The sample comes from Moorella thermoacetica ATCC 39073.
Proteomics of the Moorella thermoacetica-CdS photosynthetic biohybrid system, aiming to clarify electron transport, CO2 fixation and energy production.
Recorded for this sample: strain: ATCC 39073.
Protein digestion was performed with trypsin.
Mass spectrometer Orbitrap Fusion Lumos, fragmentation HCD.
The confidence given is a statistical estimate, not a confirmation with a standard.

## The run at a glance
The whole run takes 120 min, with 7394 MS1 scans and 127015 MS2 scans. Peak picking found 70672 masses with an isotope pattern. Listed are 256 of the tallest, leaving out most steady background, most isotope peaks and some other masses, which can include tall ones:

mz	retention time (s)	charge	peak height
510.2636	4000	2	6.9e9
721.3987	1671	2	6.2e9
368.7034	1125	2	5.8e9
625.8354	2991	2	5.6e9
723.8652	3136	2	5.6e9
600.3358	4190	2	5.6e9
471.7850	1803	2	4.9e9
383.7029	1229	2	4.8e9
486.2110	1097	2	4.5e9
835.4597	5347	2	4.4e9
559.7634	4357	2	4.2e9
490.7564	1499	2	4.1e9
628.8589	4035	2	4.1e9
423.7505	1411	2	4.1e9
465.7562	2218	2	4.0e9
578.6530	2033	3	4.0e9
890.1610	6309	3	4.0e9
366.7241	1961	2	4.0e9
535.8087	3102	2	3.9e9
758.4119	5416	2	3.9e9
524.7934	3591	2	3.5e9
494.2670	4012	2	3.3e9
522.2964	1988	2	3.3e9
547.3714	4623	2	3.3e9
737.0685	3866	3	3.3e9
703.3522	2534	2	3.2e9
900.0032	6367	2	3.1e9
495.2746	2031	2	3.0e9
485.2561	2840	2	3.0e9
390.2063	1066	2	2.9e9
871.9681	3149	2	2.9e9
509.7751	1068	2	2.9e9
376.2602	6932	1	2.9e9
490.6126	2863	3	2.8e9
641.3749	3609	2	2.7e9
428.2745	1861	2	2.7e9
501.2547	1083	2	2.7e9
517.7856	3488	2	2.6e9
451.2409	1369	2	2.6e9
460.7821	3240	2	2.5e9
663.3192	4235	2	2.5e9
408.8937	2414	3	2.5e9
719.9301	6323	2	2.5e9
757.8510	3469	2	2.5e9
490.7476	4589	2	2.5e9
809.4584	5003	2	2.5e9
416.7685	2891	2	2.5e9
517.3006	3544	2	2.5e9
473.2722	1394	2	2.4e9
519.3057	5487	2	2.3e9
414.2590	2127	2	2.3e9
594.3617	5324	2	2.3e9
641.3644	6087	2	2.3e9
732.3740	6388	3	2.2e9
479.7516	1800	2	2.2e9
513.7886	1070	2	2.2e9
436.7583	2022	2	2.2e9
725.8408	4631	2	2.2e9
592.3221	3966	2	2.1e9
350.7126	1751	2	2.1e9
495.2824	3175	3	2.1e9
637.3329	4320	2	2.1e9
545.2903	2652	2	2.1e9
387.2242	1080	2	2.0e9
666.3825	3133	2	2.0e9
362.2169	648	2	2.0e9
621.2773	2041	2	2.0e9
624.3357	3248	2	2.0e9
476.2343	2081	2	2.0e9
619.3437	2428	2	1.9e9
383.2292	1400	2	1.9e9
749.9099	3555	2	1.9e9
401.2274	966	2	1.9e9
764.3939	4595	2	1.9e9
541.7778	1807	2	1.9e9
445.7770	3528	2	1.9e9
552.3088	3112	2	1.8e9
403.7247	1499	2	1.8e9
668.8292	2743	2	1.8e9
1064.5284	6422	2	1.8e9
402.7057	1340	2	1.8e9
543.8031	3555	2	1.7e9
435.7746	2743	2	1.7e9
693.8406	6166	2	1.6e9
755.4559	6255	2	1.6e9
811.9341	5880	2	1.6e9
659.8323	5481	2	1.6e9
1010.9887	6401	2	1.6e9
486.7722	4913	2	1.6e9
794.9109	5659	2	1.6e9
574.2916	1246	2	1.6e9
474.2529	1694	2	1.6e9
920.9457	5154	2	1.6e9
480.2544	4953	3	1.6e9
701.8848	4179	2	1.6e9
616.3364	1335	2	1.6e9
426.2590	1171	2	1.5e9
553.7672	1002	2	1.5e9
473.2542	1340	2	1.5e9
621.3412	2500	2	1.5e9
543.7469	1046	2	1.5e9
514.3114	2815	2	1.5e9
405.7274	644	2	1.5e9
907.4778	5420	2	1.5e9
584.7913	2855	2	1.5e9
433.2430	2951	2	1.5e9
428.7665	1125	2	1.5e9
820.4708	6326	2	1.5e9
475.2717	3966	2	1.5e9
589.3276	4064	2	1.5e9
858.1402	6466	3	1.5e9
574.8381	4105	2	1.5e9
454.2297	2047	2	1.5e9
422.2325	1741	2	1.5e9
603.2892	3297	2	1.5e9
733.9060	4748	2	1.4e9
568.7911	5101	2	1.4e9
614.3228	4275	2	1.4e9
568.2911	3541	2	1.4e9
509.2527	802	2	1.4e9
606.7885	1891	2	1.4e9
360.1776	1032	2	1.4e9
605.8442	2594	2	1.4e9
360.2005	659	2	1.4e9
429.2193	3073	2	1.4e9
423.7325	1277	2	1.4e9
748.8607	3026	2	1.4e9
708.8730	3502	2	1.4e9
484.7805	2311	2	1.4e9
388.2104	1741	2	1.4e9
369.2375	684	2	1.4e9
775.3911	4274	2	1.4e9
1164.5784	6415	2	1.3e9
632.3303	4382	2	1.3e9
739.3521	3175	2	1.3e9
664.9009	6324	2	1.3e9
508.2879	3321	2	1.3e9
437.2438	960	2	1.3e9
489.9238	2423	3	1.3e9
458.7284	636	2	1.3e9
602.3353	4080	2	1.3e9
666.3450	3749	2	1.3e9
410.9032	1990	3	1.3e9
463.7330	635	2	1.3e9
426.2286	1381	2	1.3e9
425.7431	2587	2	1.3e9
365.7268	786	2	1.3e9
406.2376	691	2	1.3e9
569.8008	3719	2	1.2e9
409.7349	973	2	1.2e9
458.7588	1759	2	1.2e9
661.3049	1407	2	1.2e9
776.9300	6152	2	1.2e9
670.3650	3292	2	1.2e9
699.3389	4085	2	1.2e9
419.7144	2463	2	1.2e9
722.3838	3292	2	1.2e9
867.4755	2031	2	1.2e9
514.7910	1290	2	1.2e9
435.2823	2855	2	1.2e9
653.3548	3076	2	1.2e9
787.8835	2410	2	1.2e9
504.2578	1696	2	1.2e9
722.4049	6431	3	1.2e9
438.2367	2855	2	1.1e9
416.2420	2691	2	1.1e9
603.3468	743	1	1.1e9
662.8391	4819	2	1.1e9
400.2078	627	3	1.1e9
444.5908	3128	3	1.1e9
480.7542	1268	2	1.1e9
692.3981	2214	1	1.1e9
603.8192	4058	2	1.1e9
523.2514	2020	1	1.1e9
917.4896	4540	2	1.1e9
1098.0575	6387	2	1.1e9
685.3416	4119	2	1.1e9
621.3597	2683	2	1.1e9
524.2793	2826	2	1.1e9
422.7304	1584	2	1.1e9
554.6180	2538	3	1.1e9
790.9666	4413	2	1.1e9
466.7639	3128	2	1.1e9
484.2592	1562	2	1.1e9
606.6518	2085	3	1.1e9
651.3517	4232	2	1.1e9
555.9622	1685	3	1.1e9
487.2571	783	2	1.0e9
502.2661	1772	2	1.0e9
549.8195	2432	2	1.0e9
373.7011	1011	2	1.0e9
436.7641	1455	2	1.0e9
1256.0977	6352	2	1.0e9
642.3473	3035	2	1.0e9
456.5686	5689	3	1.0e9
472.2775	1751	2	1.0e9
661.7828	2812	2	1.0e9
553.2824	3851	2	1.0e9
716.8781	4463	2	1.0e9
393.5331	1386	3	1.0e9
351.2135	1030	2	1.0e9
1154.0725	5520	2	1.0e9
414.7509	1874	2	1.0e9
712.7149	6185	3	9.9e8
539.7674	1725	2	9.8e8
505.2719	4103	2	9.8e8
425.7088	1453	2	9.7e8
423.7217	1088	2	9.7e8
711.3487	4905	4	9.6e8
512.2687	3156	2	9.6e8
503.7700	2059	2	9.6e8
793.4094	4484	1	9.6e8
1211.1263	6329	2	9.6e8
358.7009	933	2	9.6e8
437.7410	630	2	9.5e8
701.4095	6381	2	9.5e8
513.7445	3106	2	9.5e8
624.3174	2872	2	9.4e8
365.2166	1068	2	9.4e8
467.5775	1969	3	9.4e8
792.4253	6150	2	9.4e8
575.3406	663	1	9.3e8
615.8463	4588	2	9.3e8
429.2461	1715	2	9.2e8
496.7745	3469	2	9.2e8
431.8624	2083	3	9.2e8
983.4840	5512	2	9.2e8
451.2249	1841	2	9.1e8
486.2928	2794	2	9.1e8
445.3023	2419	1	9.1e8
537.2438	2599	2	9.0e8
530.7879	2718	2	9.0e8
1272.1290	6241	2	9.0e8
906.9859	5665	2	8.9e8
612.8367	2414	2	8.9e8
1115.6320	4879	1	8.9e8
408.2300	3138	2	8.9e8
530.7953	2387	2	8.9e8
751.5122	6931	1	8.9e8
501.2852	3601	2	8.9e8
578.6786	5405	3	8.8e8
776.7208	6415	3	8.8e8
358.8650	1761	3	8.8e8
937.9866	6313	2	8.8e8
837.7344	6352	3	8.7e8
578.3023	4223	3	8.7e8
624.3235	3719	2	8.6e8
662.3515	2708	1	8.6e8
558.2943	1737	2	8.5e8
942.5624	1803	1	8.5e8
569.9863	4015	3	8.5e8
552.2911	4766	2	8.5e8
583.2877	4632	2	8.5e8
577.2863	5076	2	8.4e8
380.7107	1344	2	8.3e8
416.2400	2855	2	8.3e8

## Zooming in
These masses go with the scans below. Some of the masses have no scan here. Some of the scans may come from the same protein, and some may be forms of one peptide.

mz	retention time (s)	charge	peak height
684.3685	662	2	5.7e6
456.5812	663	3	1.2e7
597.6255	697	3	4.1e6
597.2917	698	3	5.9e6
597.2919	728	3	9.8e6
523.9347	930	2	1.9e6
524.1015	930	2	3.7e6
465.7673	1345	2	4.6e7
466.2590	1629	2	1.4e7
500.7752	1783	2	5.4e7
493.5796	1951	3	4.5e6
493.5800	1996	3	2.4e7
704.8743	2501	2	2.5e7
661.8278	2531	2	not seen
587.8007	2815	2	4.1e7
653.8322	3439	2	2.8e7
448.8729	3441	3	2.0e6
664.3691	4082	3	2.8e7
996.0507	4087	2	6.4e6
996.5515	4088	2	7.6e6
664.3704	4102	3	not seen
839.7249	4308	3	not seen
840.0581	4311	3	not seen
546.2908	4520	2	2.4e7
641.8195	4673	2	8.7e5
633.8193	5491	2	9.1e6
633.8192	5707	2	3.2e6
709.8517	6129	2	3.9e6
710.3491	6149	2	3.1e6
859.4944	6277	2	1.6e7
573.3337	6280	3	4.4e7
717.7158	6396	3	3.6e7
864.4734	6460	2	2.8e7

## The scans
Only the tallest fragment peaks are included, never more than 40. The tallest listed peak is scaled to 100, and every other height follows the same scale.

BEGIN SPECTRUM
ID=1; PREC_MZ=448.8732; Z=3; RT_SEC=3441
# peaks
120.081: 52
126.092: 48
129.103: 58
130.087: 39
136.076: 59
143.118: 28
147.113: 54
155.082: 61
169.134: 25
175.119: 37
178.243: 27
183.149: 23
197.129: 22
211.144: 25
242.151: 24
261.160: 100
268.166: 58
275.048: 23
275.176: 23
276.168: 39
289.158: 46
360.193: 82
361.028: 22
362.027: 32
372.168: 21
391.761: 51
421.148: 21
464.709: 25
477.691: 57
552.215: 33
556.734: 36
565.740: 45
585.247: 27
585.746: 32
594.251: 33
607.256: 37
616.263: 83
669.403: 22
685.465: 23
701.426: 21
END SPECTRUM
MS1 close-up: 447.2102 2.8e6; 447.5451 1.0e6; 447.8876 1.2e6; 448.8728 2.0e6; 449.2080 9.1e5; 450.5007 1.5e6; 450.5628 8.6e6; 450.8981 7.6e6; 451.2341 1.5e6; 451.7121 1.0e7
Likeliest peptide: ITSDLQEEIMK with a calcium ion in place of two protons (+37.947 Da); the site is not settled [tentative, 40%]
Ions assigned: y1-18 at 129.103, y1-17 at 130.087, y1 at 147.113, b2-18 at 197.129, y7^2 at 464.709, y9-18^2 at 556.734, y9^2 at 565.740, y10-18^2 at 607.256, y10^2 at 616.263

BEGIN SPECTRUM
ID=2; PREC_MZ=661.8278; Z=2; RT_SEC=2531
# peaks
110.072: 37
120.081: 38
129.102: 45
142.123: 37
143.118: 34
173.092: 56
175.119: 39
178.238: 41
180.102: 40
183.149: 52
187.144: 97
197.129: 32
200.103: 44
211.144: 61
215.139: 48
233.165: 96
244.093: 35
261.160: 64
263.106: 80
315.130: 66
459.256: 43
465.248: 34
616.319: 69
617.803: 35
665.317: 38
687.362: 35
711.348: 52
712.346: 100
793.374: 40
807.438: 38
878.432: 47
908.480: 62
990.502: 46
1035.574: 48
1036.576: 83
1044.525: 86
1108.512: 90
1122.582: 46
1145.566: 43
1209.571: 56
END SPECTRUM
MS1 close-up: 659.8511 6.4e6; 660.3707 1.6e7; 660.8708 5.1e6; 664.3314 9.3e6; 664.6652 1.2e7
Likeliest peptide: ITSDLQEEIM[+15.9949]K [fairly confident, 90%]
Ions assigned: y1-18 at 129.102, a2 at 187.144, b2-18 at 197.129, b2 at 215.139, y5 at 665.317, y6 at 793.374, y9-64 at 1044.525, y9 at 1108.512, y10-64 at 1145.566, y10 at 1209.571

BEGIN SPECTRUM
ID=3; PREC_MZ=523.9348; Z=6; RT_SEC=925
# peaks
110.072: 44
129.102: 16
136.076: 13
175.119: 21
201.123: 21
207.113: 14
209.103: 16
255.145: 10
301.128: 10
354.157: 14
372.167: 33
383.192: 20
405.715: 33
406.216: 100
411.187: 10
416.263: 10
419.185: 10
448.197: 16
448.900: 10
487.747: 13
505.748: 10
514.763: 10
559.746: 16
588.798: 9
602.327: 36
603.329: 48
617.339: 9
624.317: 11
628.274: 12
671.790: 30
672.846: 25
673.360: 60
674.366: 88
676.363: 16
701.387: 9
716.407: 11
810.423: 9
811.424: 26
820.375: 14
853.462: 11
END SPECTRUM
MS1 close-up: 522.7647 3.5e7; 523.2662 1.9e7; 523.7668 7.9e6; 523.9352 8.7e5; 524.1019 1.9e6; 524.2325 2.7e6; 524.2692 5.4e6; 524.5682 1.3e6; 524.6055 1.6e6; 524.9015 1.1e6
Likeliest peptide: AGTAPGKPGVEAAGGKN[+0.9840]GTTAPAGEHHVNQTVR [tentative, 55%]; else AGTAPGKPGVEAAGGKNGTTAPAGEHHVNQTVR with an M+1 precursor [doubtful, 5%]
Ions assigned, taking the likeliest candidate: imm. H at 110.072, y1 at 175.119, y12^3 at 448.900, y10^2 at 588.798, y5 at 617.339, y11^2 at 624.317, y12^2 at 672.846, y6 at 716.407, y7 at 853.462

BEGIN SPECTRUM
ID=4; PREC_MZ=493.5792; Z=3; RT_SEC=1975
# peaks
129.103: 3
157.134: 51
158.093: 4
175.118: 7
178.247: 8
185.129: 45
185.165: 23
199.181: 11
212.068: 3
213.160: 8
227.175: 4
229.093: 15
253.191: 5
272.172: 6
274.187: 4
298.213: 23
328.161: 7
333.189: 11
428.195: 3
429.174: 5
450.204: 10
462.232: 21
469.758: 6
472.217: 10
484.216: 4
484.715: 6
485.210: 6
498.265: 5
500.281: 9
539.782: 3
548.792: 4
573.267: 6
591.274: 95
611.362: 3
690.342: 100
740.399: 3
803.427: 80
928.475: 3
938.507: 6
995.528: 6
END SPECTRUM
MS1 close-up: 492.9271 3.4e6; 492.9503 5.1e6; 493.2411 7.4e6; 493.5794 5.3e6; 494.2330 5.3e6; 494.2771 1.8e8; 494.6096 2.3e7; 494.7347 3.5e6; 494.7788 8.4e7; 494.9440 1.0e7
Likeliest peptide: NAIDHGIEEPEVR [fairly confident, 90%]
Ions assigned: a2 at 158.093, y1 at 175.118, y2 at 274.187, y4 at 500.281, y8 at 928.475
Looks chimeric with: ALLVEETGR/2 at m/z 494.28, with b2 at 185.129, b3 at 298.213, y3 at 333.189, y4 at 462.232, y5 at 591.274, y6 at 690.342, y7 at 803.427

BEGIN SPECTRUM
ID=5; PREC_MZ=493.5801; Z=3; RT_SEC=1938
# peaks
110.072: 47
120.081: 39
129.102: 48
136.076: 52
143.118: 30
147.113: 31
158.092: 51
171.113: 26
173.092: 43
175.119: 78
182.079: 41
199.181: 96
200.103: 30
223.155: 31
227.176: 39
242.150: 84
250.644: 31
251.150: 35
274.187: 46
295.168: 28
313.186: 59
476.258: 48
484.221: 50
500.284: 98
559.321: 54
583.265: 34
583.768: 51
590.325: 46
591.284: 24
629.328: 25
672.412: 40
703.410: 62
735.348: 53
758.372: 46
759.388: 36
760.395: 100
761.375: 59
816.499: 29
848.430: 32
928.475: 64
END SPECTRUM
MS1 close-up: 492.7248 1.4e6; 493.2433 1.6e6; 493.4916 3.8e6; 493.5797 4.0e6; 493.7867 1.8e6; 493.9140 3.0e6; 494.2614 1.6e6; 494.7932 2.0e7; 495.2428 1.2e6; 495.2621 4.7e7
Same precursor as scan 4. The peaks in common include scan 4's y1, y2, y4 and y8.
Likeliest peptide: NAIDHGIEEPEVR [confident, 99%]
Ions assigned: imm. H at 110.072, a2 at 158.092, y1 at 175.119, y4^2 at 250.644, y2 at 274.187, y4 at 500.284, y5 at 629.328, y6 at 758.372, y8 at 928.475

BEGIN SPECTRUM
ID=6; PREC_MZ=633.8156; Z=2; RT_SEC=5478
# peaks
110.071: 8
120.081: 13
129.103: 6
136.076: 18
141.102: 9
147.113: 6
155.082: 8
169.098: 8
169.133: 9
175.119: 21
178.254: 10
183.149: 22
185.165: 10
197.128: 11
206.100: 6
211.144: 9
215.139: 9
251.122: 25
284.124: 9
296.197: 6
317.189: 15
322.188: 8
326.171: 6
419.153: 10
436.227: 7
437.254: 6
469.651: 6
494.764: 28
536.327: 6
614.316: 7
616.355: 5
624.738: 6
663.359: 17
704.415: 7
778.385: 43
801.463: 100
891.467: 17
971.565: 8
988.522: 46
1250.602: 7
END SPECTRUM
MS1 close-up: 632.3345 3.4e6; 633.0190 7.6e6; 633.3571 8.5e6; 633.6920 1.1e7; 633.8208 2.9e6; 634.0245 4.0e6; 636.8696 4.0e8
Likeliest peptide: MFPIDQVFNR [fairly confident, 90%]
Ions assigned: imm. F at 120.081, y1 at 175.119, a2 at 251.122, internal PID at 326.171, y3 at 436.227, y8^2 at 494.764, y5 at 663.359, y6 at 778.385, y7 at 891.467, y8 at 988.522

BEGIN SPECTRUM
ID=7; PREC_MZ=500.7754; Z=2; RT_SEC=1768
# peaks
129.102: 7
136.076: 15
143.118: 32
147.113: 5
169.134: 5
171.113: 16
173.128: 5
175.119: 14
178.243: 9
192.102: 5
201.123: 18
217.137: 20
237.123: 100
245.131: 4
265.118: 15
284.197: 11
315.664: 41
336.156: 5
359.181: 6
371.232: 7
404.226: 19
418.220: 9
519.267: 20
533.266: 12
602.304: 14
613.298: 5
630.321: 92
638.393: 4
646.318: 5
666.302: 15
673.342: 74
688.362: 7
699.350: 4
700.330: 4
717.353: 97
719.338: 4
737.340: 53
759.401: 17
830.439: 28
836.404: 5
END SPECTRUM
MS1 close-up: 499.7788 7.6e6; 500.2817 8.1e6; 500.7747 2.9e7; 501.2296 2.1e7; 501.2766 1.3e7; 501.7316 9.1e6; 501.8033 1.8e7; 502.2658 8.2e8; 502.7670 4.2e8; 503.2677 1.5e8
Likeliest peptide: GLISPESAAR [confident, 99%]
Ions assigned: a2 at 143.118, b2 at 171.113, internal IS-28 at 173.128, y1 at 175.119, internal IS at 201.123, b3 at 284.197, y6^2 at 315.664, y7^2 at 359.181, b4 at 371.232, y4 at 404.226, y5 at 533.266, y6-17 at 613.298, y6 at 630.321, y7-17 at 700.330, y7 at 717.353, y8 at 830.439
Looks chimeric with: TYAM[+15.9949]TGWR/2 at m/z 501.23, with b2 at 265.118, b3 at 336.156, y3 at 418.220, y4 at 519.267, y5 at 666.302, y6 at 737.340

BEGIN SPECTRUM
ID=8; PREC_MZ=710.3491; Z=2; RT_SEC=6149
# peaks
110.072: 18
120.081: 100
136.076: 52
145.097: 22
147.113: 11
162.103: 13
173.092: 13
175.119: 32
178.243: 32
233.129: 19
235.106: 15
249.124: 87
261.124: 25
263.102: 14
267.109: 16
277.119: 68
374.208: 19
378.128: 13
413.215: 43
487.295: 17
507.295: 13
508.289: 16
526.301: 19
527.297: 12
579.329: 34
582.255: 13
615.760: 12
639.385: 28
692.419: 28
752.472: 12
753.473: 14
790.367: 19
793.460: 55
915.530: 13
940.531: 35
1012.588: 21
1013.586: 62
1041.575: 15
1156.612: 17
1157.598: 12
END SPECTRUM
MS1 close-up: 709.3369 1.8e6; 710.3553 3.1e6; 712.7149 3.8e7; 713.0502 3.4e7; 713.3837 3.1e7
Likeliest peptide: FDDTFTLAFVSR with an M+1 precursor [fairly confident, 90%]
Ions assigned: imm. F at 120.081, y1 at 175.119, a2 at 235.106, b2 at 263.102, b3 at 378.128, y4 at 508.289, y5 at 579.329, y6 at 692.419, y7 at 793.460, y8 at 940.531, y9 at 1041.575, y10 at 1156.612

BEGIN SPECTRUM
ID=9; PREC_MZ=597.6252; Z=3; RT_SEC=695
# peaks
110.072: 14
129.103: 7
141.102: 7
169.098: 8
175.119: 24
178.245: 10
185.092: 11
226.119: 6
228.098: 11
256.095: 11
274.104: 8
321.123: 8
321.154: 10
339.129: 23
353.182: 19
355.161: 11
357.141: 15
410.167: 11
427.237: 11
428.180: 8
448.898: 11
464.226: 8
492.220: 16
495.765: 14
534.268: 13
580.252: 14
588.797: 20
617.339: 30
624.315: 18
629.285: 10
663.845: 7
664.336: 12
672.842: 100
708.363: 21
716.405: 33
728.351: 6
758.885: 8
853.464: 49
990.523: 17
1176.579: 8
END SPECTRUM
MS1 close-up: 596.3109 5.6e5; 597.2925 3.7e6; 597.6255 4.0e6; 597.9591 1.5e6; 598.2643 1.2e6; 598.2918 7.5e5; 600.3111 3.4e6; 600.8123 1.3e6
Likeliest peptide: N[+0.9840]GTTAPAGEHHVNQTVR with an M+1 precursor [fairly confident, 90%]
Ions assigned: imm. H at 110.072, internal AP-28 at 141.102, internal AP at 169.098, y1 at 175.119, internal PAG at 226.119, b3-18 at 256.095, b3 at 274.104, internal PAGE at 355.161, b4-18 at 357.141, y7^2 at 427.237, b5-18 at 428.180, internal PAGEH at 492.220, y8^2 at 495.765, y10^2 at 588.797, y5 at 617.339, y11^2 at 624.315, y12^2 at 672.842, y13^2 at 708.363, y6 at 716.405, y14^2 at 758.885, y7 at 853.464, y8 at 990.523, y10 at 1176.579

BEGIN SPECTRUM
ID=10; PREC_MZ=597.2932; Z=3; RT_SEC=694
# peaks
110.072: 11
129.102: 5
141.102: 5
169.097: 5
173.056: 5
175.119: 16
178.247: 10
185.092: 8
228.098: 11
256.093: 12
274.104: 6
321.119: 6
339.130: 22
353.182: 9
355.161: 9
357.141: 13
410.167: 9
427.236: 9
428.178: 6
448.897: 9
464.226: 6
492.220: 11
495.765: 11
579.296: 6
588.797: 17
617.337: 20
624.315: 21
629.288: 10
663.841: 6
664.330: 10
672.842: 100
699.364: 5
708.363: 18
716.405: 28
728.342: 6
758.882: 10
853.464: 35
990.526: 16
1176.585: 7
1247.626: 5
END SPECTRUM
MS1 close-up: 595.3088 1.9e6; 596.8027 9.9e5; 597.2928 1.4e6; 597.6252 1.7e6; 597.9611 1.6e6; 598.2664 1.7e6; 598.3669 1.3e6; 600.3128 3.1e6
Likeliest peptide: N[+0.9840]GTTAPAGEHHVNQTVR [confident, 98%]
Ions assigned: imm. H at 110.072, internal AP-28 at 141.102, internal AP at 169.097, b2 at 173.056, y1 at 175.119, b3-18 at 256.093, b3 at 274.104, internal PAGE at 355.161, b4-18 at 357.141, y7^2 at 427.236, b5-18 at 428.178, internal PAGEH at 492.220, y8^2 at 495.765, y10^2 at 588.797, y5 at 617.337, y11^2 at 624.315, y12-18^2 at 663.841, y12-17^2 at 664.330, y12^2 at 672.842, y13^2 at 708.363, y6 at 716.405, y14^2 at 758.882, y7 at 853.464, y8 at 990.526, y10 at 1176.585, y11 at 1247.626

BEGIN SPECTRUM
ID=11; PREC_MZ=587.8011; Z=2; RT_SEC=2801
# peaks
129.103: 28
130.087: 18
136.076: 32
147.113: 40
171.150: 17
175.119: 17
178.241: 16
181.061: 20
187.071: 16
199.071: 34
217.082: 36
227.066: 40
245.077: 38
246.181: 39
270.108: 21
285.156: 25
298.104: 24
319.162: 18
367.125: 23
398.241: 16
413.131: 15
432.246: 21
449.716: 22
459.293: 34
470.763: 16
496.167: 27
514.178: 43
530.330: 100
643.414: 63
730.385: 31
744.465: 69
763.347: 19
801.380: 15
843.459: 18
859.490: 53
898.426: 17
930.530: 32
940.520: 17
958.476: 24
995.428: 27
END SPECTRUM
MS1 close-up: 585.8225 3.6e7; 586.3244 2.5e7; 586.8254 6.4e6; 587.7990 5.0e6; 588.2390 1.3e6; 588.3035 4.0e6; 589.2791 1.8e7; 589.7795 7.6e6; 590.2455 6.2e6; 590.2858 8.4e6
Likeliest peptide: EDADTLANVVK [confident, 99%]
Ions assigned: y1-18 at 129.103, y1-17 at 130.087, y1 at 147.113, internal DA at 187.071, a2 at 217.082, b2-18 at 227.066, b2 at 245.077, y2 at 246.181, internal ANV at 285.156, b3-18 at 298.104, internal LANV at 398.241, b4-18 at 413.131, y4 at 459.293, b5-18 at 514.178, y5 at 530.330, y6 at 643.414, y7 at 744.465, y8 at 859.490, y9 at 930.530

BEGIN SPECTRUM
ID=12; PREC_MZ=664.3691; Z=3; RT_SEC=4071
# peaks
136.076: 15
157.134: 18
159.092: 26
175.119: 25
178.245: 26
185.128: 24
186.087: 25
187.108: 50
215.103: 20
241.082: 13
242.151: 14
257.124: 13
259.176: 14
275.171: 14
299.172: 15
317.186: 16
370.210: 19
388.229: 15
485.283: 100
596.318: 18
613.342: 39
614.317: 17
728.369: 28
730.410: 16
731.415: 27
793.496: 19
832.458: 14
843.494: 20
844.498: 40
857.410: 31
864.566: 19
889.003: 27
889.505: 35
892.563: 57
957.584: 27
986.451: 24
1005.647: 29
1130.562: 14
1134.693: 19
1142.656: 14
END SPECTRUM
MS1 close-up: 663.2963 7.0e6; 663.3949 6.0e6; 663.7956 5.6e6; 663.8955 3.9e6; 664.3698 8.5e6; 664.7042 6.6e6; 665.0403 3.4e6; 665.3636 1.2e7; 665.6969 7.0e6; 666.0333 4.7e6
Likeliest peptide: DVLVRPIVLEEDQPAAAR [confident, 99%]
Ions assigned: y1 at 175.119, a2 at 187.108, b2 at 215.103, y4 at 388.229, y5 at 485.283, y6-17 at 596.318, y6 at 613.342, y7 at 728.369, b7 at 793.496, y15^2 at 832.458, y8 at 857.410, a8 at 864.566, y16^2 at 889.003, y16^2 13C at 889.505, b8 at 892.563, y9 at 986.451, b9 at 1005.647, b10 at 1134.693

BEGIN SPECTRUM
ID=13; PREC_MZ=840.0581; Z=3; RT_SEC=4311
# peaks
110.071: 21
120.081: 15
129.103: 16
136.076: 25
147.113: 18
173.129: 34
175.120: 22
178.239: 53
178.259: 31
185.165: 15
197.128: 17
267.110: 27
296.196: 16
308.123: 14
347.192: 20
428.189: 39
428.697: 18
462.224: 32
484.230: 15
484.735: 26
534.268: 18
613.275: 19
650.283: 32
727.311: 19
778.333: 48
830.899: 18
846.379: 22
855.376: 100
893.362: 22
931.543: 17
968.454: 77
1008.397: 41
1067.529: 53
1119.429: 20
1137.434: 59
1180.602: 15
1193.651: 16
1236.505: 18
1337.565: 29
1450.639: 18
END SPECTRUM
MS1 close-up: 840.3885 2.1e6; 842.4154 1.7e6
Likeliest peptide: AFHQENQIVITVEDDGAGMDAEK with an M+1 precursor [confident, 99%]
Ions assigned: imm. H at 110.071, imm. F at 120.081, y1-18 at 129.103, y1 at 147.113, y3 at 347.192, b7^2 at 428.189, y4 at 462.224, b4 at 484.230, b8^2 at 484.735, b9^2 at 534.268, b5 at 613.275, y6 at 650.283, b6 at 727.311, y8 at 778.333, b7 at 855.376, y9 at 893.362, b8 at 968.454, y10 at 1008.397, b9 at 1067.529, y11-18 at 1119.429, y11 at 1137.434, b10 at 1180.602, y12 at 1236.505, y13 at 1337.565, y14 at 1450.639

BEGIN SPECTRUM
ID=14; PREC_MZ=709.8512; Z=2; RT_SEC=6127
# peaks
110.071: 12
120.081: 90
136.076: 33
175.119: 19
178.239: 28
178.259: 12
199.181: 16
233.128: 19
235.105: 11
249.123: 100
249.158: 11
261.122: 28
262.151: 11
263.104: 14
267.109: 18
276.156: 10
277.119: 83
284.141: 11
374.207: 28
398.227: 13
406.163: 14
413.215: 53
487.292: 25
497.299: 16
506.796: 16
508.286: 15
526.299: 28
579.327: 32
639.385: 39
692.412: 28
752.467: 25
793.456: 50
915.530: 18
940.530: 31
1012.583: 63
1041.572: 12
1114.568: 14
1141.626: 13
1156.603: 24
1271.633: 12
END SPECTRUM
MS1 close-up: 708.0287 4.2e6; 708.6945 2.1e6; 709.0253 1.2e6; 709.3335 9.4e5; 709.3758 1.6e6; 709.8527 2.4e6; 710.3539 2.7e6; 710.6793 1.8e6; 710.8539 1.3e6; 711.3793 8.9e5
Likeliest peptide: FDDTFTLAFVSR [confident, 99%]
Ions assigned: imm. F at 120.081, y1 at 175.119, a2 at 235.105, y2 at 262.151, b2 at 263.104, y4 at 508.286, y5 at 579.327, y6 at 692.412, y7 at 793.456, y8 at 940.530, y9 at 1041.572, y10 at 1156.603, y11 at 1271.633

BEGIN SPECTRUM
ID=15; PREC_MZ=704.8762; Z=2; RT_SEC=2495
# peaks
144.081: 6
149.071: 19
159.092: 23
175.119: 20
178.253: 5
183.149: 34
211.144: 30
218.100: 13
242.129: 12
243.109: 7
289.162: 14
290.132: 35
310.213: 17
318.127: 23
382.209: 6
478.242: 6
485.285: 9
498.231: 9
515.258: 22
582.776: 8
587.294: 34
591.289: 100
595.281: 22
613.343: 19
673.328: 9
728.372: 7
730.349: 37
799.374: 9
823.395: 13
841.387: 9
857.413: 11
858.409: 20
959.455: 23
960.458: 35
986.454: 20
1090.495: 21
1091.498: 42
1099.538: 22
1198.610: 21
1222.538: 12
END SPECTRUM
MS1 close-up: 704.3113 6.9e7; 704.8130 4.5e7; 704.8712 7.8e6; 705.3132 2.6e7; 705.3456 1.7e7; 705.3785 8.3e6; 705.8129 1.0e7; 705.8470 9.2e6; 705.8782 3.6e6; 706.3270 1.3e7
Compared with scan 12, the neutral mass is about 582.35 Da lighter. Shared peaks include that scan's y1, y5, y6, y7, y8 and y9. Shifted by that mass: scan 12's b7 to 211.144 (b2 here), b8 to 310.213 (b3 here).
Likeliest peptide: PIVLEEDQPAAAR [confident, 99%]
Ions assigned: y1 at 175.119, a2 at 183.149, b2 at 211.144, b3 at 310.213, y5 at 485.285, y11-17^2 at 591.289, y6 at 613.343, y7 at 728.372, y8 at 857.413, y9 at 986.454, y10 at 1099.538, y11 at 1198.610

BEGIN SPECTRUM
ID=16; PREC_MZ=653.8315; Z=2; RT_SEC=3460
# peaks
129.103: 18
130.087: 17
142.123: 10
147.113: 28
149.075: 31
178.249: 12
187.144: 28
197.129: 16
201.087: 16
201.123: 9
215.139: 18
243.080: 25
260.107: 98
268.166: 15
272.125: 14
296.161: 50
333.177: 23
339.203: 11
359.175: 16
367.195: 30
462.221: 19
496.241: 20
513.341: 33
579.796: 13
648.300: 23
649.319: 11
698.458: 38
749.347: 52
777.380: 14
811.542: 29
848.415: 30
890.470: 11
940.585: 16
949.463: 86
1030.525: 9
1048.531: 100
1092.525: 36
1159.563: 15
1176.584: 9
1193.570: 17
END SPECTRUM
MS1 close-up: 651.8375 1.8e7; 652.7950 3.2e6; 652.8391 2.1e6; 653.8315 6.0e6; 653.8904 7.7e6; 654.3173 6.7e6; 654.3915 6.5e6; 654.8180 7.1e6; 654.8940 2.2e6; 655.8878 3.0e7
Against scan 2, this peptide measures about 15.99 Da lighter. The peaks in common include that scan's b2. Shifted by that mass: that scan's y5 to 649.319, y6 to 777.380, y9 to 1092.525, y10 to 1193.570.
Likeliest peptide: ITSDLQEEIMK [confident, 99%]
Ions assigned: y1-18 at 129.103, y1-17 at 130.087, y1 at 147.113, a2 at 187.144, b2-18 at 197.129, b2 at 215.139, y5 at 649.319, y6 at 777.380, y7 at 890.470, y9 at 1092.525, y10 at 1193.570
Looks chimeric with: MQVTVTWEGEK/2 at m/z 654.32, with b2 at 260.107, y3 at 333.177, b3 at 359.175, y4 at 462.221, y5 at 648.300, y6 at 749.347, y7 at 848.415, y8 at 949.463, y9 at 1048.531, y10 at 1176.584

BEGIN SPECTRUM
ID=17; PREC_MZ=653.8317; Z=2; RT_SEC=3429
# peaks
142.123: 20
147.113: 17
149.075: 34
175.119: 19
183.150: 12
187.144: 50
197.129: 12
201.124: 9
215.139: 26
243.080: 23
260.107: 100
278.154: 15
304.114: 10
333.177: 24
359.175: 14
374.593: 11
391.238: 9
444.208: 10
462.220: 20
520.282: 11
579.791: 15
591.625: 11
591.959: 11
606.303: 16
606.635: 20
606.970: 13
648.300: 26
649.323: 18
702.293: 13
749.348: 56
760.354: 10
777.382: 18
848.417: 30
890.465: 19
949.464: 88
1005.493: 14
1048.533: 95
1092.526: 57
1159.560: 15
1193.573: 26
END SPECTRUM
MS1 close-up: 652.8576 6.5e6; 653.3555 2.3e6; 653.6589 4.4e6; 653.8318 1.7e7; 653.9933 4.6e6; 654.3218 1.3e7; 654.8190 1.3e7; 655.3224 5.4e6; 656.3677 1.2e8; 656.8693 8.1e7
Same precursor as scan 16. The peaks in common include scan 16's b2, y1, y5, y6, y7, y9 and y10.
Likeliest peptide: ITSDLQEEIMK [confident, 99%]
Ions assigned: y1 at 147.113, a2 at 187.144, b2-18 at 197.129, b2 at 215.139, y2 at 278.154, internal TSD at 304.114, y3 at 391.238, internal SDLQ at 444.208, y4 at 520.282, y5 at 649.323, y6-17 at 760.354, y6 at 777.382, y7 at 890.465, y8 at 1005.493, y9 at 1092.526, y10 at 1193.573
Looks chimeric with: MQVTVTWEGEK/2 at m/z 654.32, with b2 at 260.107, y3 at 333.177, b3 at 359.175, y4 at 462.220, y5 at 648.300, y6 at 749.348, y7 at 848.417, y8 at 949.464, y9 at 1048.533

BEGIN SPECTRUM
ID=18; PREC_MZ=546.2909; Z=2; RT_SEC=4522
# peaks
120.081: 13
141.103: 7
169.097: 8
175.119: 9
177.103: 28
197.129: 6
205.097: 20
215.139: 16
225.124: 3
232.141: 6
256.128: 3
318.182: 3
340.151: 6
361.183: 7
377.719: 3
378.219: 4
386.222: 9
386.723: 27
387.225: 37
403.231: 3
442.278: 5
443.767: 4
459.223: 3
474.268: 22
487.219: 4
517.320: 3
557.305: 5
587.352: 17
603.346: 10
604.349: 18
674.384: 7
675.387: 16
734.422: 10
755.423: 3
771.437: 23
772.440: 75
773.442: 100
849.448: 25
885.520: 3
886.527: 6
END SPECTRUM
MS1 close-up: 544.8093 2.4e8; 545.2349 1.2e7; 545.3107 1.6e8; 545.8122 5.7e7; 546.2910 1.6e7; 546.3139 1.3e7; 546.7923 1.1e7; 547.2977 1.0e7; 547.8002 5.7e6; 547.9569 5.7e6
Likeliest peptide: EIDFIIEGR [confident, 99%]
Ions assigned: imm. F at 120.081, y1 at 175.119, a2 at 215.139, b2-18 at 225.124, y2 at 232.141, b3-18 at 340.151, y3 at 361.183, y4 at 474.268, b4-18 at 487.219, y5 at 587.352, y6 at 734.422, y7 at 849.448
Looks chimeric with: GFLPASLVER/2 at m/z 544.81, with b2 at 205.097, b3 at 318.182, y3 at 403.231, y5 at 603.346, y6 at 674.384, y7 at 771.437

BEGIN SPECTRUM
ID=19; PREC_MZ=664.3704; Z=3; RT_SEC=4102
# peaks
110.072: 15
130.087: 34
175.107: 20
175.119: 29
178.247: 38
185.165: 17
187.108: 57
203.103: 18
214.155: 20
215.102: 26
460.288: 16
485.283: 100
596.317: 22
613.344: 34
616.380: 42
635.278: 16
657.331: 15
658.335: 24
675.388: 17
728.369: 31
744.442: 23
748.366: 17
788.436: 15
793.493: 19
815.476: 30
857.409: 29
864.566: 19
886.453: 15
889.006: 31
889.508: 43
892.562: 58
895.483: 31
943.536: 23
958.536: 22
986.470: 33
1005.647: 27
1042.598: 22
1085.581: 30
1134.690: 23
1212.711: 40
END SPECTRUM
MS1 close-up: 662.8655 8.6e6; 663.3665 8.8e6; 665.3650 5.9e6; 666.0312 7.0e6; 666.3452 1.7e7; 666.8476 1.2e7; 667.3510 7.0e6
The same precursor as scan 12. The peaks in common include scan 12's b9, b10, y1, y5, y6, y7, y8 and y16^2.
Likeliest peptide: DVLVRPIVLEEDQPAAAR [confident, 99%]
Ions assigned: y1 at 175.119, a2 at 187.108, b2 at 215.102, y5 at 485.283, y6-17 at 596.317, y6 at 613.344, y7 at 728.369, b7 at 793.493, y8 at 857.409, a8 at 864.566, y16^2 at 889.006, y16^2 13C at 889.508, b8 at 892.562, b9 at 1005.647, b10 at 1134.690

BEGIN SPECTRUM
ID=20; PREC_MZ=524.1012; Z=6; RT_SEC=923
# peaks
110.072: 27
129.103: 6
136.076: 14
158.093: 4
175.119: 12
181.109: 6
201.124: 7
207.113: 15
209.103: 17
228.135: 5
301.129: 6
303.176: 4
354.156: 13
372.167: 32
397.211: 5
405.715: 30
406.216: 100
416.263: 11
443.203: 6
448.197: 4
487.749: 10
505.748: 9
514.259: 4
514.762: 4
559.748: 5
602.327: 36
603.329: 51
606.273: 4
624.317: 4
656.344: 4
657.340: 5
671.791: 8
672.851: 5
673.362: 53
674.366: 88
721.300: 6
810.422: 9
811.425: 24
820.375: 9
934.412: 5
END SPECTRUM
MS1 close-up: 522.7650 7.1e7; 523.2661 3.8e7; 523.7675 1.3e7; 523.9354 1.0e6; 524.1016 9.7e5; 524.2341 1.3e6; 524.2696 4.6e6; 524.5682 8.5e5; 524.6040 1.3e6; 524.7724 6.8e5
Likeliest peptide: AGTAPGKPGVEAAGGKN[+0.9840]GTTAPAGEHHVNQTVR with an M+1 precursor [tentative, 45%]
Ions assigned: imm. H at 110.072, y1-17 at 158.093, y1 at 175.119, y11^2 at 624.317, y12^2 at 672.851

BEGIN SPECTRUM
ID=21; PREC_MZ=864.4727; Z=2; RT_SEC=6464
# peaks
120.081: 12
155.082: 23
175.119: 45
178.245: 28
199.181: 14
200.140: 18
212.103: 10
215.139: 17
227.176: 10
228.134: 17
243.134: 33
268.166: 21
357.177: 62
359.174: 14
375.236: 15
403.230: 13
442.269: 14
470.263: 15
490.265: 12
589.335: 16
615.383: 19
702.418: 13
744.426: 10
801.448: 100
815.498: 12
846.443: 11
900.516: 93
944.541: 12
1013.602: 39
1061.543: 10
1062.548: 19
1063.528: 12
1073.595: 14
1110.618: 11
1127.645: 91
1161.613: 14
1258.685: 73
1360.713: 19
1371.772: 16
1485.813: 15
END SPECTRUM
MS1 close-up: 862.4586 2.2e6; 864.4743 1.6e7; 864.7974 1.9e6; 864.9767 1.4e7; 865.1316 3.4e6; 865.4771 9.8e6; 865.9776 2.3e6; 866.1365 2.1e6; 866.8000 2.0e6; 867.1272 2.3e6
Likeliest peptide: LENLMNLVGELVIDR [confident, 99%]
Ions assigned: y1 at 175.119, internal NL-28 at 200.140, a2 at 215.139, internal NL at 228.134, b2 at 243.134, b3 at 357.177, internal NLM at 359.174, y3 at 403.230, a4 at 442.269, b4 at 470.263, y5 at 615.383, y6 at 744.426, y7 at 801.448, y8 at 900.516, y9 at 1013.602, y10-17 at 1110.618, y10 at 1127.645, y11 at 1258.685, y12 at 1371.772, y13 at 1485.813

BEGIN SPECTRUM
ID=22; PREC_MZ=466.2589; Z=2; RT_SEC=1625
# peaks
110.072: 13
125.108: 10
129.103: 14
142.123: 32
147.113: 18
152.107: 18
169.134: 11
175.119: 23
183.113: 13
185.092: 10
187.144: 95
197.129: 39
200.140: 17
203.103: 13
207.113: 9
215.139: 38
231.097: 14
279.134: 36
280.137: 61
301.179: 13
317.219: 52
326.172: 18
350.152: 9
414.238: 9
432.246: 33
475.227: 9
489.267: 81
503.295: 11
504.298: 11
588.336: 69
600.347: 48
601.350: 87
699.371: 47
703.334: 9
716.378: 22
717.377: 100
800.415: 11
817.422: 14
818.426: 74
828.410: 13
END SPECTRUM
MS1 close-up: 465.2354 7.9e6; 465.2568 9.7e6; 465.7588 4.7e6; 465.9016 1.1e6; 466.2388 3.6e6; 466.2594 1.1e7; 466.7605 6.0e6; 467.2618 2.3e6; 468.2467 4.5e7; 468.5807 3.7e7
Likeliest peptide: LTEVGN[+0.9840]GLK [confident, 99%]
Ions assigned: y1-18 at 129.103, y1 at 147.113, a2 at 187.144, b2-18 at 197.129, internal TE-28 at 203.103, b2 at 215.139, internal TE at 231.097, y3 at 317.219, b3-18 at 326.172, y4-18 at 414.238, y4 at 432.246, y5 at 489.267, y6 at 588.336, y7-18 at 699.371, y7 at 717.377, y8-18 at 800.415, y8 at 818.426

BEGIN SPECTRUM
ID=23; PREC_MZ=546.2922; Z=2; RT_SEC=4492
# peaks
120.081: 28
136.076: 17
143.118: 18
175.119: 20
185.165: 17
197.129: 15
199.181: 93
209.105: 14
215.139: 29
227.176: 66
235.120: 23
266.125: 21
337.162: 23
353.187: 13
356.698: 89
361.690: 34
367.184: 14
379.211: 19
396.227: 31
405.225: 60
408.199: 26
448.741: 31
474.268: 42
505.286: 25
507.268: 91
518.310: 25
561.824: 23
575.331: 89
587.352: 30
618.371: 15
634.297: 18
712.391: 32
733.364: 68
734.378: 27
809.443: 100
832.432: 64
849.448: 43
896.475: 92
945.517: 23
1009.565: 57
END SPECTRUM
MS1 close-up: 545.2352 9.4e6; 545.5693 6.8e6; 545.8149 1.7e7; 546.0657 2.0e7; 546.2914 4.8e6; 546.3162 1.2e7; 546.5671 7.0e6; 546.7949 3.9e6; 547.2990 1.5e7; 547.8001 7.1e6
Same precursor as scan 18 and at about the same time. Recurring here: that scan's y1, y4, y5 and y7.
Likeliest peptide: EIDFIIEGR [confident, 99%]
Ions assigned: imm. F at 120.081, y1 at 175.119, a2 at 215.139, y4 at 474.268, y5 at 587.352, y7-17 at 832.432, y7 at 849.448, y8-17 at 945.517
Looks chimeric with: VAAHQPEVIIIISPHGPVFR/4 at m/z 545.81, with b4 at 379.211, b5 at 507.268, y4 at 518.310, y5 at 575.331, y6 at 712.391, b7 at 733.364, y7 at 809.443, y8 at 896.475

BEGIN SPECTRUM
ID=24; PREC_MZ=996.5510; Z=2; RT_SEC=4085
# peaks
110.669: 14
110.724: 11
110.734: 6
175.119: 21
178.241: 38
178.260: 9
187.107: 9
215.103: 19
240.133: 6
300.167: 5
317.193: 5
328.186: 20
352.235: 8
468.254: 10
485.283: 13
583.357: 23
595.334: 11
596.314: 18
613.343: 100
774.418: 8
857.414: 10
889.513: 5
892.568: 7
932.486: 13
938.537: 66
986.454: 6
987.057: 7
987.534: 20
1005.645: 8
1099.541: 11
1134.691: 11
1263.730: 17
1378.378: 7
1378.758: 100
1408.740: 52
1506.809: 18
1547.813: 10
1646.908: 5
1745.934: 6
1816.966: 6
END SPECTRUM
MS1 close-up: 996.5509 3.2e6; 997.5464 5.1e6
Likeliest peptide: DVLVRPIVLEEDQPAAAR with an M+1 precursor [confident, 99%]
Ions assigned: y1 at 175.119, a2 at 187.107, b2 at 215.103, internal PAA at 240.133, y3-17 at 300.167, y3 at 317.193, b3 at 328.186, y5-17 at 468.254, y5 at 485.283, b5 at 583.357, y6-17 at 596.314, y6 at 613.343, y14-17^2 at 774.418, y8 at 857.414, b8 at 892.568, y17^2 at 938.537, y9 at 986.454, parent-17^2 at 987.534, b9 at 1005.645, y10 at 1099.541, b10 at 1134.691, b11 at 1263.730, b12 at 1378.758, y13 at 1408.740, b13 at 1506.809, y14-17 at 1547.813, b16 at 1745.934, b17 at 1816.966

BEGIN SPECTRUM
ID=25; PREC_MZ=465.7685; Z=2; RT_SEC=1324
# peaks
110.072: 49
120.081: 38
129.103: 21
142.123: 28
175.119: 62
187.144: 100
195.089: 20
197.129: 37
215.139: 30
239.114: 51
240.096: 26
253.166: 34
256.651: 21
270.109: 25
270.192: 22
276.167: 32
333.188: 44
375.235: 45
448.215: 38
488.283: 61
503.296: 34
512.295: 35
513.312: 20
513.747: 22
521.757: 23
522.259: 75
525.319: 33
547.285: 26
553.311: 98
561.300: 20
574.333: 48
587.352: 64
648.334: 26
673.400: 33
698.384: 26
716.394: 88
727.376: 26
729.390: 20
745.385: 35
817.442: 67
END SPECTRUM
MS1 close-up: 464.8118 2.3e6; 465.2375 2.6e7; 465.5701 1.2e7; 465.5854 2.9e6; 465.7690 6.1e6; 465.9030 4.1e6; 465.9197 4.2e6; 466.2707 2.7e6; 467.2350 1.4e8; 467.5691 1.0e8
Against scan 22, this peptide measures about 0.98 Da lighter. The peaks in common include that scan's b2. Moved by the same mass: scan 22's y5 to 488.283, y6 to 587.352, y7 to 716.394, y8 to 817.442.
Likeliest peptide: LTEVGNGLK [confident, 99%]
Ions assigned: y1-18 at 129.103, a2 at 187.144, b2-18 at 197.129, b2 at 215.139, y5 at 488.283, y6 at 587.352, y7-18 at 698.384, y7 at 716.394, y8 at 817.442
Looks chimeric with: LRPGEPPTVDSAR/3 at m/z 465.58, with y1 at 175.119, b2 at 270.192, y3 at 333.188, y4 at 448.215, y5 at 547.285, b5 at 553.311, y6 at 648.334, y7 at 745.385

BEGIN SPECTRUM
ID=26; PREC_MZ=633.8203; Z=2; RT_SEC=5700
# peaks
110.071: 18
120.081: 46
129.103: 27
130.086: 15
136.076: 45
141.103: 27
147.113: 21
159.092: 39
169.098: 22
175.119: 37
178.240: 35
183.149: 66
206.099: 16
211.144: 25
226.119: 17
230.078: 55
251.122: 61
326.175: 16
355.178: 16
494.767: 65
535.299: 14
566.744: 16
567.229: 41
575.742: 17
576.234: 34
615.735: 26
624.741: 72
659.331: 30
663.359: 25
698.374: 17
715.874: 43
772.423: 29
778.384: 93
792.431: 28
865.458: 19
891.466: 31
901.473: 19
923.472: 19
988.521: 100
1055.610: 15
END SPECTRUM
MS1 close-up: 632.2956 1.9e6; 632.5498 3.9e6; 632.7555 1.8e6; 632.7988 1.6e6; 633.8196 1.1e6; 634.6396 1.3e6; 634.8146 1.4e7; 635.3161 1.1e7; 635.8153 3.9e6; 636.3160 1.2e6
Same precursor as scan 6, but 4 min later. Shared peaks include scan 6's y1, y5, y6, y7, y8 and y8^2.
Likeliest peptide: MFPIDQVFNR [confident, 99%]
Ions assigned: imm. F at 120.081, y1 at 175.119, a2 at 251.122, y8^2 at 494.767, y4 at 535.299, y5 at 663.359, y6 at 778.384, y7 at 891.466, y8 at 988.521

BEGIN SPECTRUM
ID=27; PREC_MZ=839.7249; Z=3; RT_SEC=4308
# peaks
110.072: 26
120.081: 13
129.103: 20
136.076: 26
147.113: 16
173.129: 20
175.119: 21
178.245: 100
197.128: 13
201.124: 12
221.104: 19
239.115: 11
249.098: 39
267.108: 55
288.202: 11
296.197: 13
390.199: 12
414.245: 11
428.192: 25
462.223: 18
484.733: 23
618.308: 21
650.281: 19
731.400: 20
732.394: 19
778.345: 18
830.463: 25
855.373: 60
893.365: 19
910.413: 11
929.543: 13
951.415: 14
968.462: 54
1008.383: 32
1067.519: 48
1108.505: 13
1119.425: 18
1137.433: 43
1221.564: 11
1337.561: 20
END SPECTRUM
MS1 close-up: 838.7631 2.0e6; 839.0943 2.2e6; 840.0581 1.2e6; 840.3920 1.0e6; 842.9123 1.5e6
Likeliest peptide: AFHQENQIVITVEDDGAGMDAEK [confident, 99%]
Ions assigned: imm. H at 110.072, imm. F at 120.081, y1-18 at 129.103, y1 at 147.113, internal TV-28 at 173.129, internal TV at 201.124, b7^2 at 428.192, y4 at 462.223, b8^2 at 484.733, y6 at 650.281, y8 at 778.345, b7 at 855.373, y9 at 893.365, b8-17 at 951.415, b8 at 968.462, y10 at 1008.383, b9 at 1067.519, y11-18 at 1119.425, y11 at 1137.433, y13 at 1337.561

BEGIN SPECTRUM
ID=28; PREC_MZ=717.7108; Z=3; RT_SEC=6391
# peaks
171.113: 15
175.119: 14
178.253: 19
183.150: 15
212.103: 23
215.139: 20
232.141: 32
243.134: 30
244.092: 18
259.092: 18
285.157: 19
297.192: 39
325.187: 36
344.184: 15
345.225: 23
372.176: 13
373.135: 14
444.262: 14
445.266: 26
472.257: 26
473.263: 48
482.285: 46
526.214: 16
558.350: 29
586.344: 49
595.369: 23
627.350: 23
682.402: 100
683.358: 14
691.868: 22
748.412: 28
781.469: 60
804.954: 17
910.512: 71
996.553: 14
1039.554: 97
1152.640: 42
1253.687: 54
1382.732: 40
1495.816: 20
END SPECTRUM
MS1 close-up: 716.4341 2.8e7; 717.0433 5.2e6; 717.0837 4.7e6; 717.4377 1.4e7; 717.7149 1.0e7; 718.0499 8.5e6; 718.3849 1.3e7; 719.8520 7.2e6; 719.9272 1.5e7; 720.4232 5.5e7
Likeliest peptide: LGNEELLETLEEVSLHIGR [fairly confident, 90%]
Ions assigned: b2 at 171.113, y1 at 175.119, internal TL at 215.139, y2 at 232.141, internal EL at 243.134, internal NE at 244.092, internal EE at 259.092, b3 at 285.157, internal LET at 344.184, y3 at 345.225, internal EEL at 372.176, internal NEE at 373.135, y4 at 482.285, b5-17 at 526.214, y5 at 595.369, y11^2 at 627.350, y6 at 682.402, y12-17^2 at 683.358, y12^2 at 691.868, y13^2 at 748.412, y7 at 781.469, y14^2 at 804.954, y8 at 910.512, y9 at 1039.554, y10 at 1152.640, y11 at 1253.687, y12 at 1382.732, y13 at 1495.816

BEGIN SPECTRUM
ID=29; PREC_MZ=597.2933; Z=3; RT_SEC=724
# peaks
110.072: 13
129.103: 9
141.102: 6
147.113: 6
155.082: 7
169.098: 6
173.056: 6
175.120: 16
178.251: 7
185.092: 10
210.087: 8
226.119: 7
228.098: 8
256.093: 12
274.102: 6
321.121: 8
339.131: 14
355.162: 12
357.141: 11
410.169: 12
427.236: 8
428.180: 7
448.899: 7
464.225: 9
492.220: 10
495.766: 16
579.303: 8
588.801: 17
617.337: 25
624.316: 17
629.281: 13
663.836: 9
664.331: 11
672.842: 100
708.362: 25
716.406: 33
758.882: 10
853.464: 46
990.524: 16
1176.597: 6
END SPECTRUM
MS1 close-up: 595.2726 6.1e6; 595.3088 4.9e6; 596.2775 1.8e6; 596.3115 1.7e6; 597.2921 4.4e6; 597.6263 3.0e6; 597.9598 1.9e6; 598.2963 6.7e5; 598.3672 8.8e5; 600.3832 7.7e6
The same precursor as scan 10 and at about the same time. Shared peaks include scan 10's y8, y8^2, y10, y10^2, y11^2, y12^2, y13^2 and y14^2.
Likeliest peptide: N[+0.9840]GTTAPAGEHHVNQTVR [confident, 98%]
Ions assigned: imm. H at 110.072, internal AP-28 at 141.102, internal AP at 169.098, b2 at 173.056, y1 at 175.120, internal PAG at 226.119, b3-18 at 256.093, b3 at 274.102, internal PAGE at 355.162, b4-18 at 357.141, y7^2 at 427.236, b5-18 at 428.180, internal PAGEH at 492.220, y8^2 at 495.766, y10^2 at 588.801, y5 at 617.337, y11^2 at 624.316, internal PAGEHH at 629.281, y12-18^2 at 663.836, y12-17^2 at 664.331, y12^2 at 672.842, y13^2 at 708.362, y6 at 716.406, y14^2 at 758.882, y7 at 853.464, y8 at 990.524, y10 at 1176.597

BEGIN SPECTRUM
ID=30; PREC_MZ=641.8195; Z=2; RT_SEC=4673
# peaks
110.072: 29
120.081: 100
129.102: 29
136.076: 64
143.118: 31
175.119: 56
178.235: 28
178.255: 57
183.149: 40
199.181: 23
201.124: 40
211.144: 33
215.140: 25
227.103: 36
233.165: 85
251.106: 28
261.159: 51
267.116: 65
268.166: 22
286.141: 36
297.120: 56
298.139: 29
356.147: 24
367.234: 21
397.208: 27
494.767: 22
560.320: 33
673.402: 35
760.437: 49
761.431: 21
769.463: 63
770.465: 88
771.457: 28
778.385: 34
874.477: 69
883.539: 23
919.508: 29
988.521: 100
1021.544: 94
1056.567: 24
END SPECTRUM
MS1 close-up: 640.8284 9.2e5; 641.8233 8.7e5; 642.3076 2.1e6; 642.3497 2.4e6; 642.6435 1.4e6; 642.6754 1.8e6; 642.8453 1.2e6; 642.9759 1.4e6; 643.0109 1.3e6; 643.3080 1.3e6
Compared with scan 26, this peptide measures about 16.00 Da heavier. The peaks in common include scan 26's y1, y6, y8 and y8^2.
Likeliest peptide: M[+15.9949]FPIDQVFNR [fairly confident, 90%]
Ions assigned: imm. F at 120.081, y1 at 175.119, a2 at 267.116, y8^2 at 494.767, y6 at 778.385, y8 at 988.521

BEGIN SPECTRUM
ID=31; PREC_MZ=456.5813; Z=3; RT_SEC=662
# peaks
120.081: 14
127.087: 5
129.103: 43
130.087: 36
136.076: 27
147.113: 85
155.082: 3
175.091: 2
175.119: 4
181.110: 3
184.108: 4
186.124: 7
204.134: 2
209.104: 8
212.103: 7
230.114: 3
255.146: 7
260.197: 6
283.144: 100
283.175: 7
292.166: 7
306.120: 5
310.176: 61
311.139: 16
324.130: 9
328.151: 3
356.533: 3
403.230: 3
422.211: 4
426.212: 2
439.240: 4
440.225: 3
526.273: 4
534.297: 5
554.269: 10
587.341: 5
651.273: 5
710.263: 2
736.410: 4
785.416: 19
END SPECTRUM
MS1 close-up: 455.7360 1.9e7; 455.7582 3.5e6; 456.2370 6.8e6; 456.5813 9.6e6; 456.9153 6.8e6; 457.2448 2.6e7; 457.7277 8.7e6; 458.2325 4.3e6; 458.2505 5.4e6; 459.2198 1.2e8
Likeliest peptide: AGTAPGKPGVEAAGGK [fairly confident, 90%]
Ions assigned: internal PG-28 at 127.087, y1-18 at 129.103, y1-17 at 130.087, y1 at 147.113, internal PG at 155.082, y2-18 at 186.124, y2 at 204.134, b3-18 at 212.103, b3 at 230.114, b4-18 at 283.144, internal PGK at 283.175, b7^2 at 292.166, y5 at 403.230, y12^2 at 534.297, y9 at 785.416

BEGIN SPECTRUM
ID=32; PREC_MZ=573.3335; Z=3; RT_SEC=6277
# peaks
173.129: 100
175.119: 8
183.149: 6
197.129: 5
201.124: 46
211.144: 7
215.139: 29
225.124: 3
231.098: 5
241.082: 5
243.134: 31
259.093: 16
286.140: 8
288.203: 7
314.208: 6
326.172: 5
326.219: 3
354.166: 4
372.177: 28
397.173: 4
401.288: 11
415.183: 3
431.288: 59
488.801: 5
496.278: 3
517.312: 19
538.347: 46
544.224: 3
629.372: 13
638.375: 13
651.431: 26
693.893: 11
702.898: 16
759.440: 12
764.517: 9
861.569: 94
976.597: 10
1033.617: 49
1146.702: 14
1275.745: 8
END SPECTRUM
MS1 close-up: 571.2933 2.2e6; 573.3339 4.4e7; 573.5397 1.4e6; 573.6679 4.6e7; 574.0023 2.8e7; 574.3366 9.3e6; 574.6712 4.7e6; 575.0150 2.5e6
Likeliest peptide: TVIEEIGDPLIHLLR [confident, 99%]
Ions assigned: a2 at 173.129, y1 at 175.119, internal PL-28 at 183.149, b2 at 201.124, internal PL at 211.144, internal IE-28 at 215.139, internal IE-18 at 225.124, internal EE-28 at 231.098, internal EE-18 at 241.082, internal IE at 243.134, internal EE at 259.093, internal IGD at 286.140, y2 at 288.203, b3 at 314.208, internal DPL at 326.172, y5^2 at 326.219, internal IEE-18 at 354.166, internal IEE at 372.177, y3 at 401.288, internal EIGD at 415.183, y7^2 at 431.288, y8^2 at 488.801, y9^2 at 517.312, y4 at 538.347, y11-18^2 at 629.372, y11^2 at 638.375, y5 at 651.431, y12-18^2 at 693.893, y12^2 at 702.898, y13^2 at 759.440, y6 at 764.517, y7 at 861.569, y8 at 976.597, y9 at 1033.617, y10 at 1146.702, y11 at 1275.745

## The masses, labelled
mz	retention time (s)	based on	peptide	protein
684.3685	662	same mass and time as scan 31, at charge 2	AGTAPGKPGVEAAGGK	Chemotaxis protein CheA (Q2RKH9)
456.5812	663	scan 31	AGTAPGKPGVEAAGGK	Chemotaxis protein CheA (Q2RKH9)
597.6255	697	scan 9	N[+0.9840]GTTAPAGEHHVNQTVR with an M+1 precursor	Chemotaxis protein CheA (Q2RKH9)
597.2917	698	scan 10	N[+0.9840]GTTAPAGEHHVNQTVR	Chemotaxis protein CheA (Q2RKH9)
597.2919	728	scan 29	N[+0.9840]GTTAPAGEHHVNQTVR	Chemotaxis protein CheA (Q2RKH9)
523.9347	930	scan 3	AGTAPGKPGVEAAGGKN[+0.9840]GTTAPAGEHHVNQTVR (uncertain)	Chemotaxis protein CheA (Q2RKH9), if the peptide is right
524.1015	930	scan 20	AGTAPGKPGVEAAGGKN[+0.9840]GTTAPAGEHHVNQTVR with an M+1 precursor (only a guess)	Chemotaxis protein CheA (Q2RKH9), if the peptide is right
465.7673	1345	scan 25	LTEVGNGLK	Chemotaxis protein CheA (Q2RKH9)
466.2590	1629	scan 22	LTEVGN[+0.9840]GLK	Chemotaxis protein CheA (Q2RKH9)
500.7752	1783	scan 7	GLISPESAAR	Chemotaxis protein CheA (Q2RKH9)
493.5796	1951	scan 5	NAIDHGIEEPEVR	Chemotaxis protein CheA (Q2RKH9)
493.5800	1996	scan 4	NAIDHGIEEPEVR	Chemotaxis protein CheA (Q2RKH9)
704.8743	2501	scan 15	PIVLEEDQPAAAR	Chemotaxis protein CheA (Q2RKH9)
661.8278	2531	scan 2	ITSDLQEEIM[+15.9949]K	Chemotaxis protein CheA (Q2RKH9)
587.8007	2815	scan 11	EDADTLANVVK	Chemotaxis protein CheA (Q2RKH9)
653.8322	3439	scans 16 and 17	ITSDLQEEIMK	Chemotaxis protein CheA (Q2RKH9)
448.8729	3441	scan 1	ITSDLQEEIMK with a calcium ion in place of two protons (+37.947 Da); the site is not settled (only a guess)	Chemotaxis protein CheA (Q2RKH9), if the peptide is right
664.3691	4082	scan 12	DVLVRPIVLEEDQPAAAR	Chemotaxis protein CheA (Q2RKH9)
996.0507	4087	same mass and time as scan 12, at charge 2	DVLVRPIVLEEDQPAAAR	Chemotaxis protein CheA (Q2RKH9)
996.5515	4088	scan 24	DVLVRPIVLEEDQPAAAR with an M+1 precursor	Chemotaxis protein CheA (Q2RKH9)
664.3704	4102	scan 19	DVLVRPIVLEEDQPAAAR	Chemotaxis protein CheA (Q2RKH9)
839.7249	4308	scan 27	AFHQENQIVITVEDDGAGMDAEK	Chemotaxis protein CheA (Q2RKH9)
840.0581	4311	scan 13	AFHQENQIVITVEDDGAGMDAEK with an M+1 precursor	Chemotaxis protein CheA (Q2RKH9)
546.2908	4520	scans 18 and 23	EIDFIIEGR	Chemotaxis protein CheA (Q2RKH9)
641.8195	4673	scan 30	M[+15.9949]FPIDQVFNR	Chemotaxis protein CheA (Q2RKH9)
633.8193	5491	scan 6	MFPIDQVFNR	Chemotaxis protein CheA (Q2RKH9)
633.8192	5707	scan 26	MFPIDQVFNR	Chemotaxis protein CheA (Q2RKH9)
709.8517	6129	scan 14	FDDTFTLAFVSR	Chemotaxis protein CheA (Q2RKH9)
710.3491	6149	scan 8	FDDTFTLAFVSR with an M+1 precursor	Chemotaxis protein CheA (Q2RKH9)
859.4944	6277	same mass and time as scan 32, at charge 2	TVIEEIGDPLIHLLR	Chemotaxis protein CheA (Q2RKH9)
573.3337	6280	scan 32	TVIEEIGDPLIHLLR	Chemotaxis protein CheA (Q2RKH9)
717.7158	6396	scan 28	LGNEELLETLEEVSLHIGR	Chemotaxis protein CheA (Q2RKH9)
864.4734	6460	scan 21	LENLMNLVGELVIDR	Chemotaxis protein CheA (Q2RKH9)

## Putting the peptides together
- Scans 2, 4, 5, 6, 7, 8, 9, 10, 11, 12, 13, 14, 15, 16, 17, 18, 19, 21, 22, 23, 24, 25, 26, 27, 28, 29, 30, 31 and 32: 16 peptides of Chemotaxis protein CheA (Moth_0742, Q2RKH9). These scans cover residues 210-232, 239-289, 295-309, 312-320, 323-352, 355-364, 379-387, 394-421, 436-458 and 467-476 of its 685 residues. Scans 1, 3 and 20 may belong here too.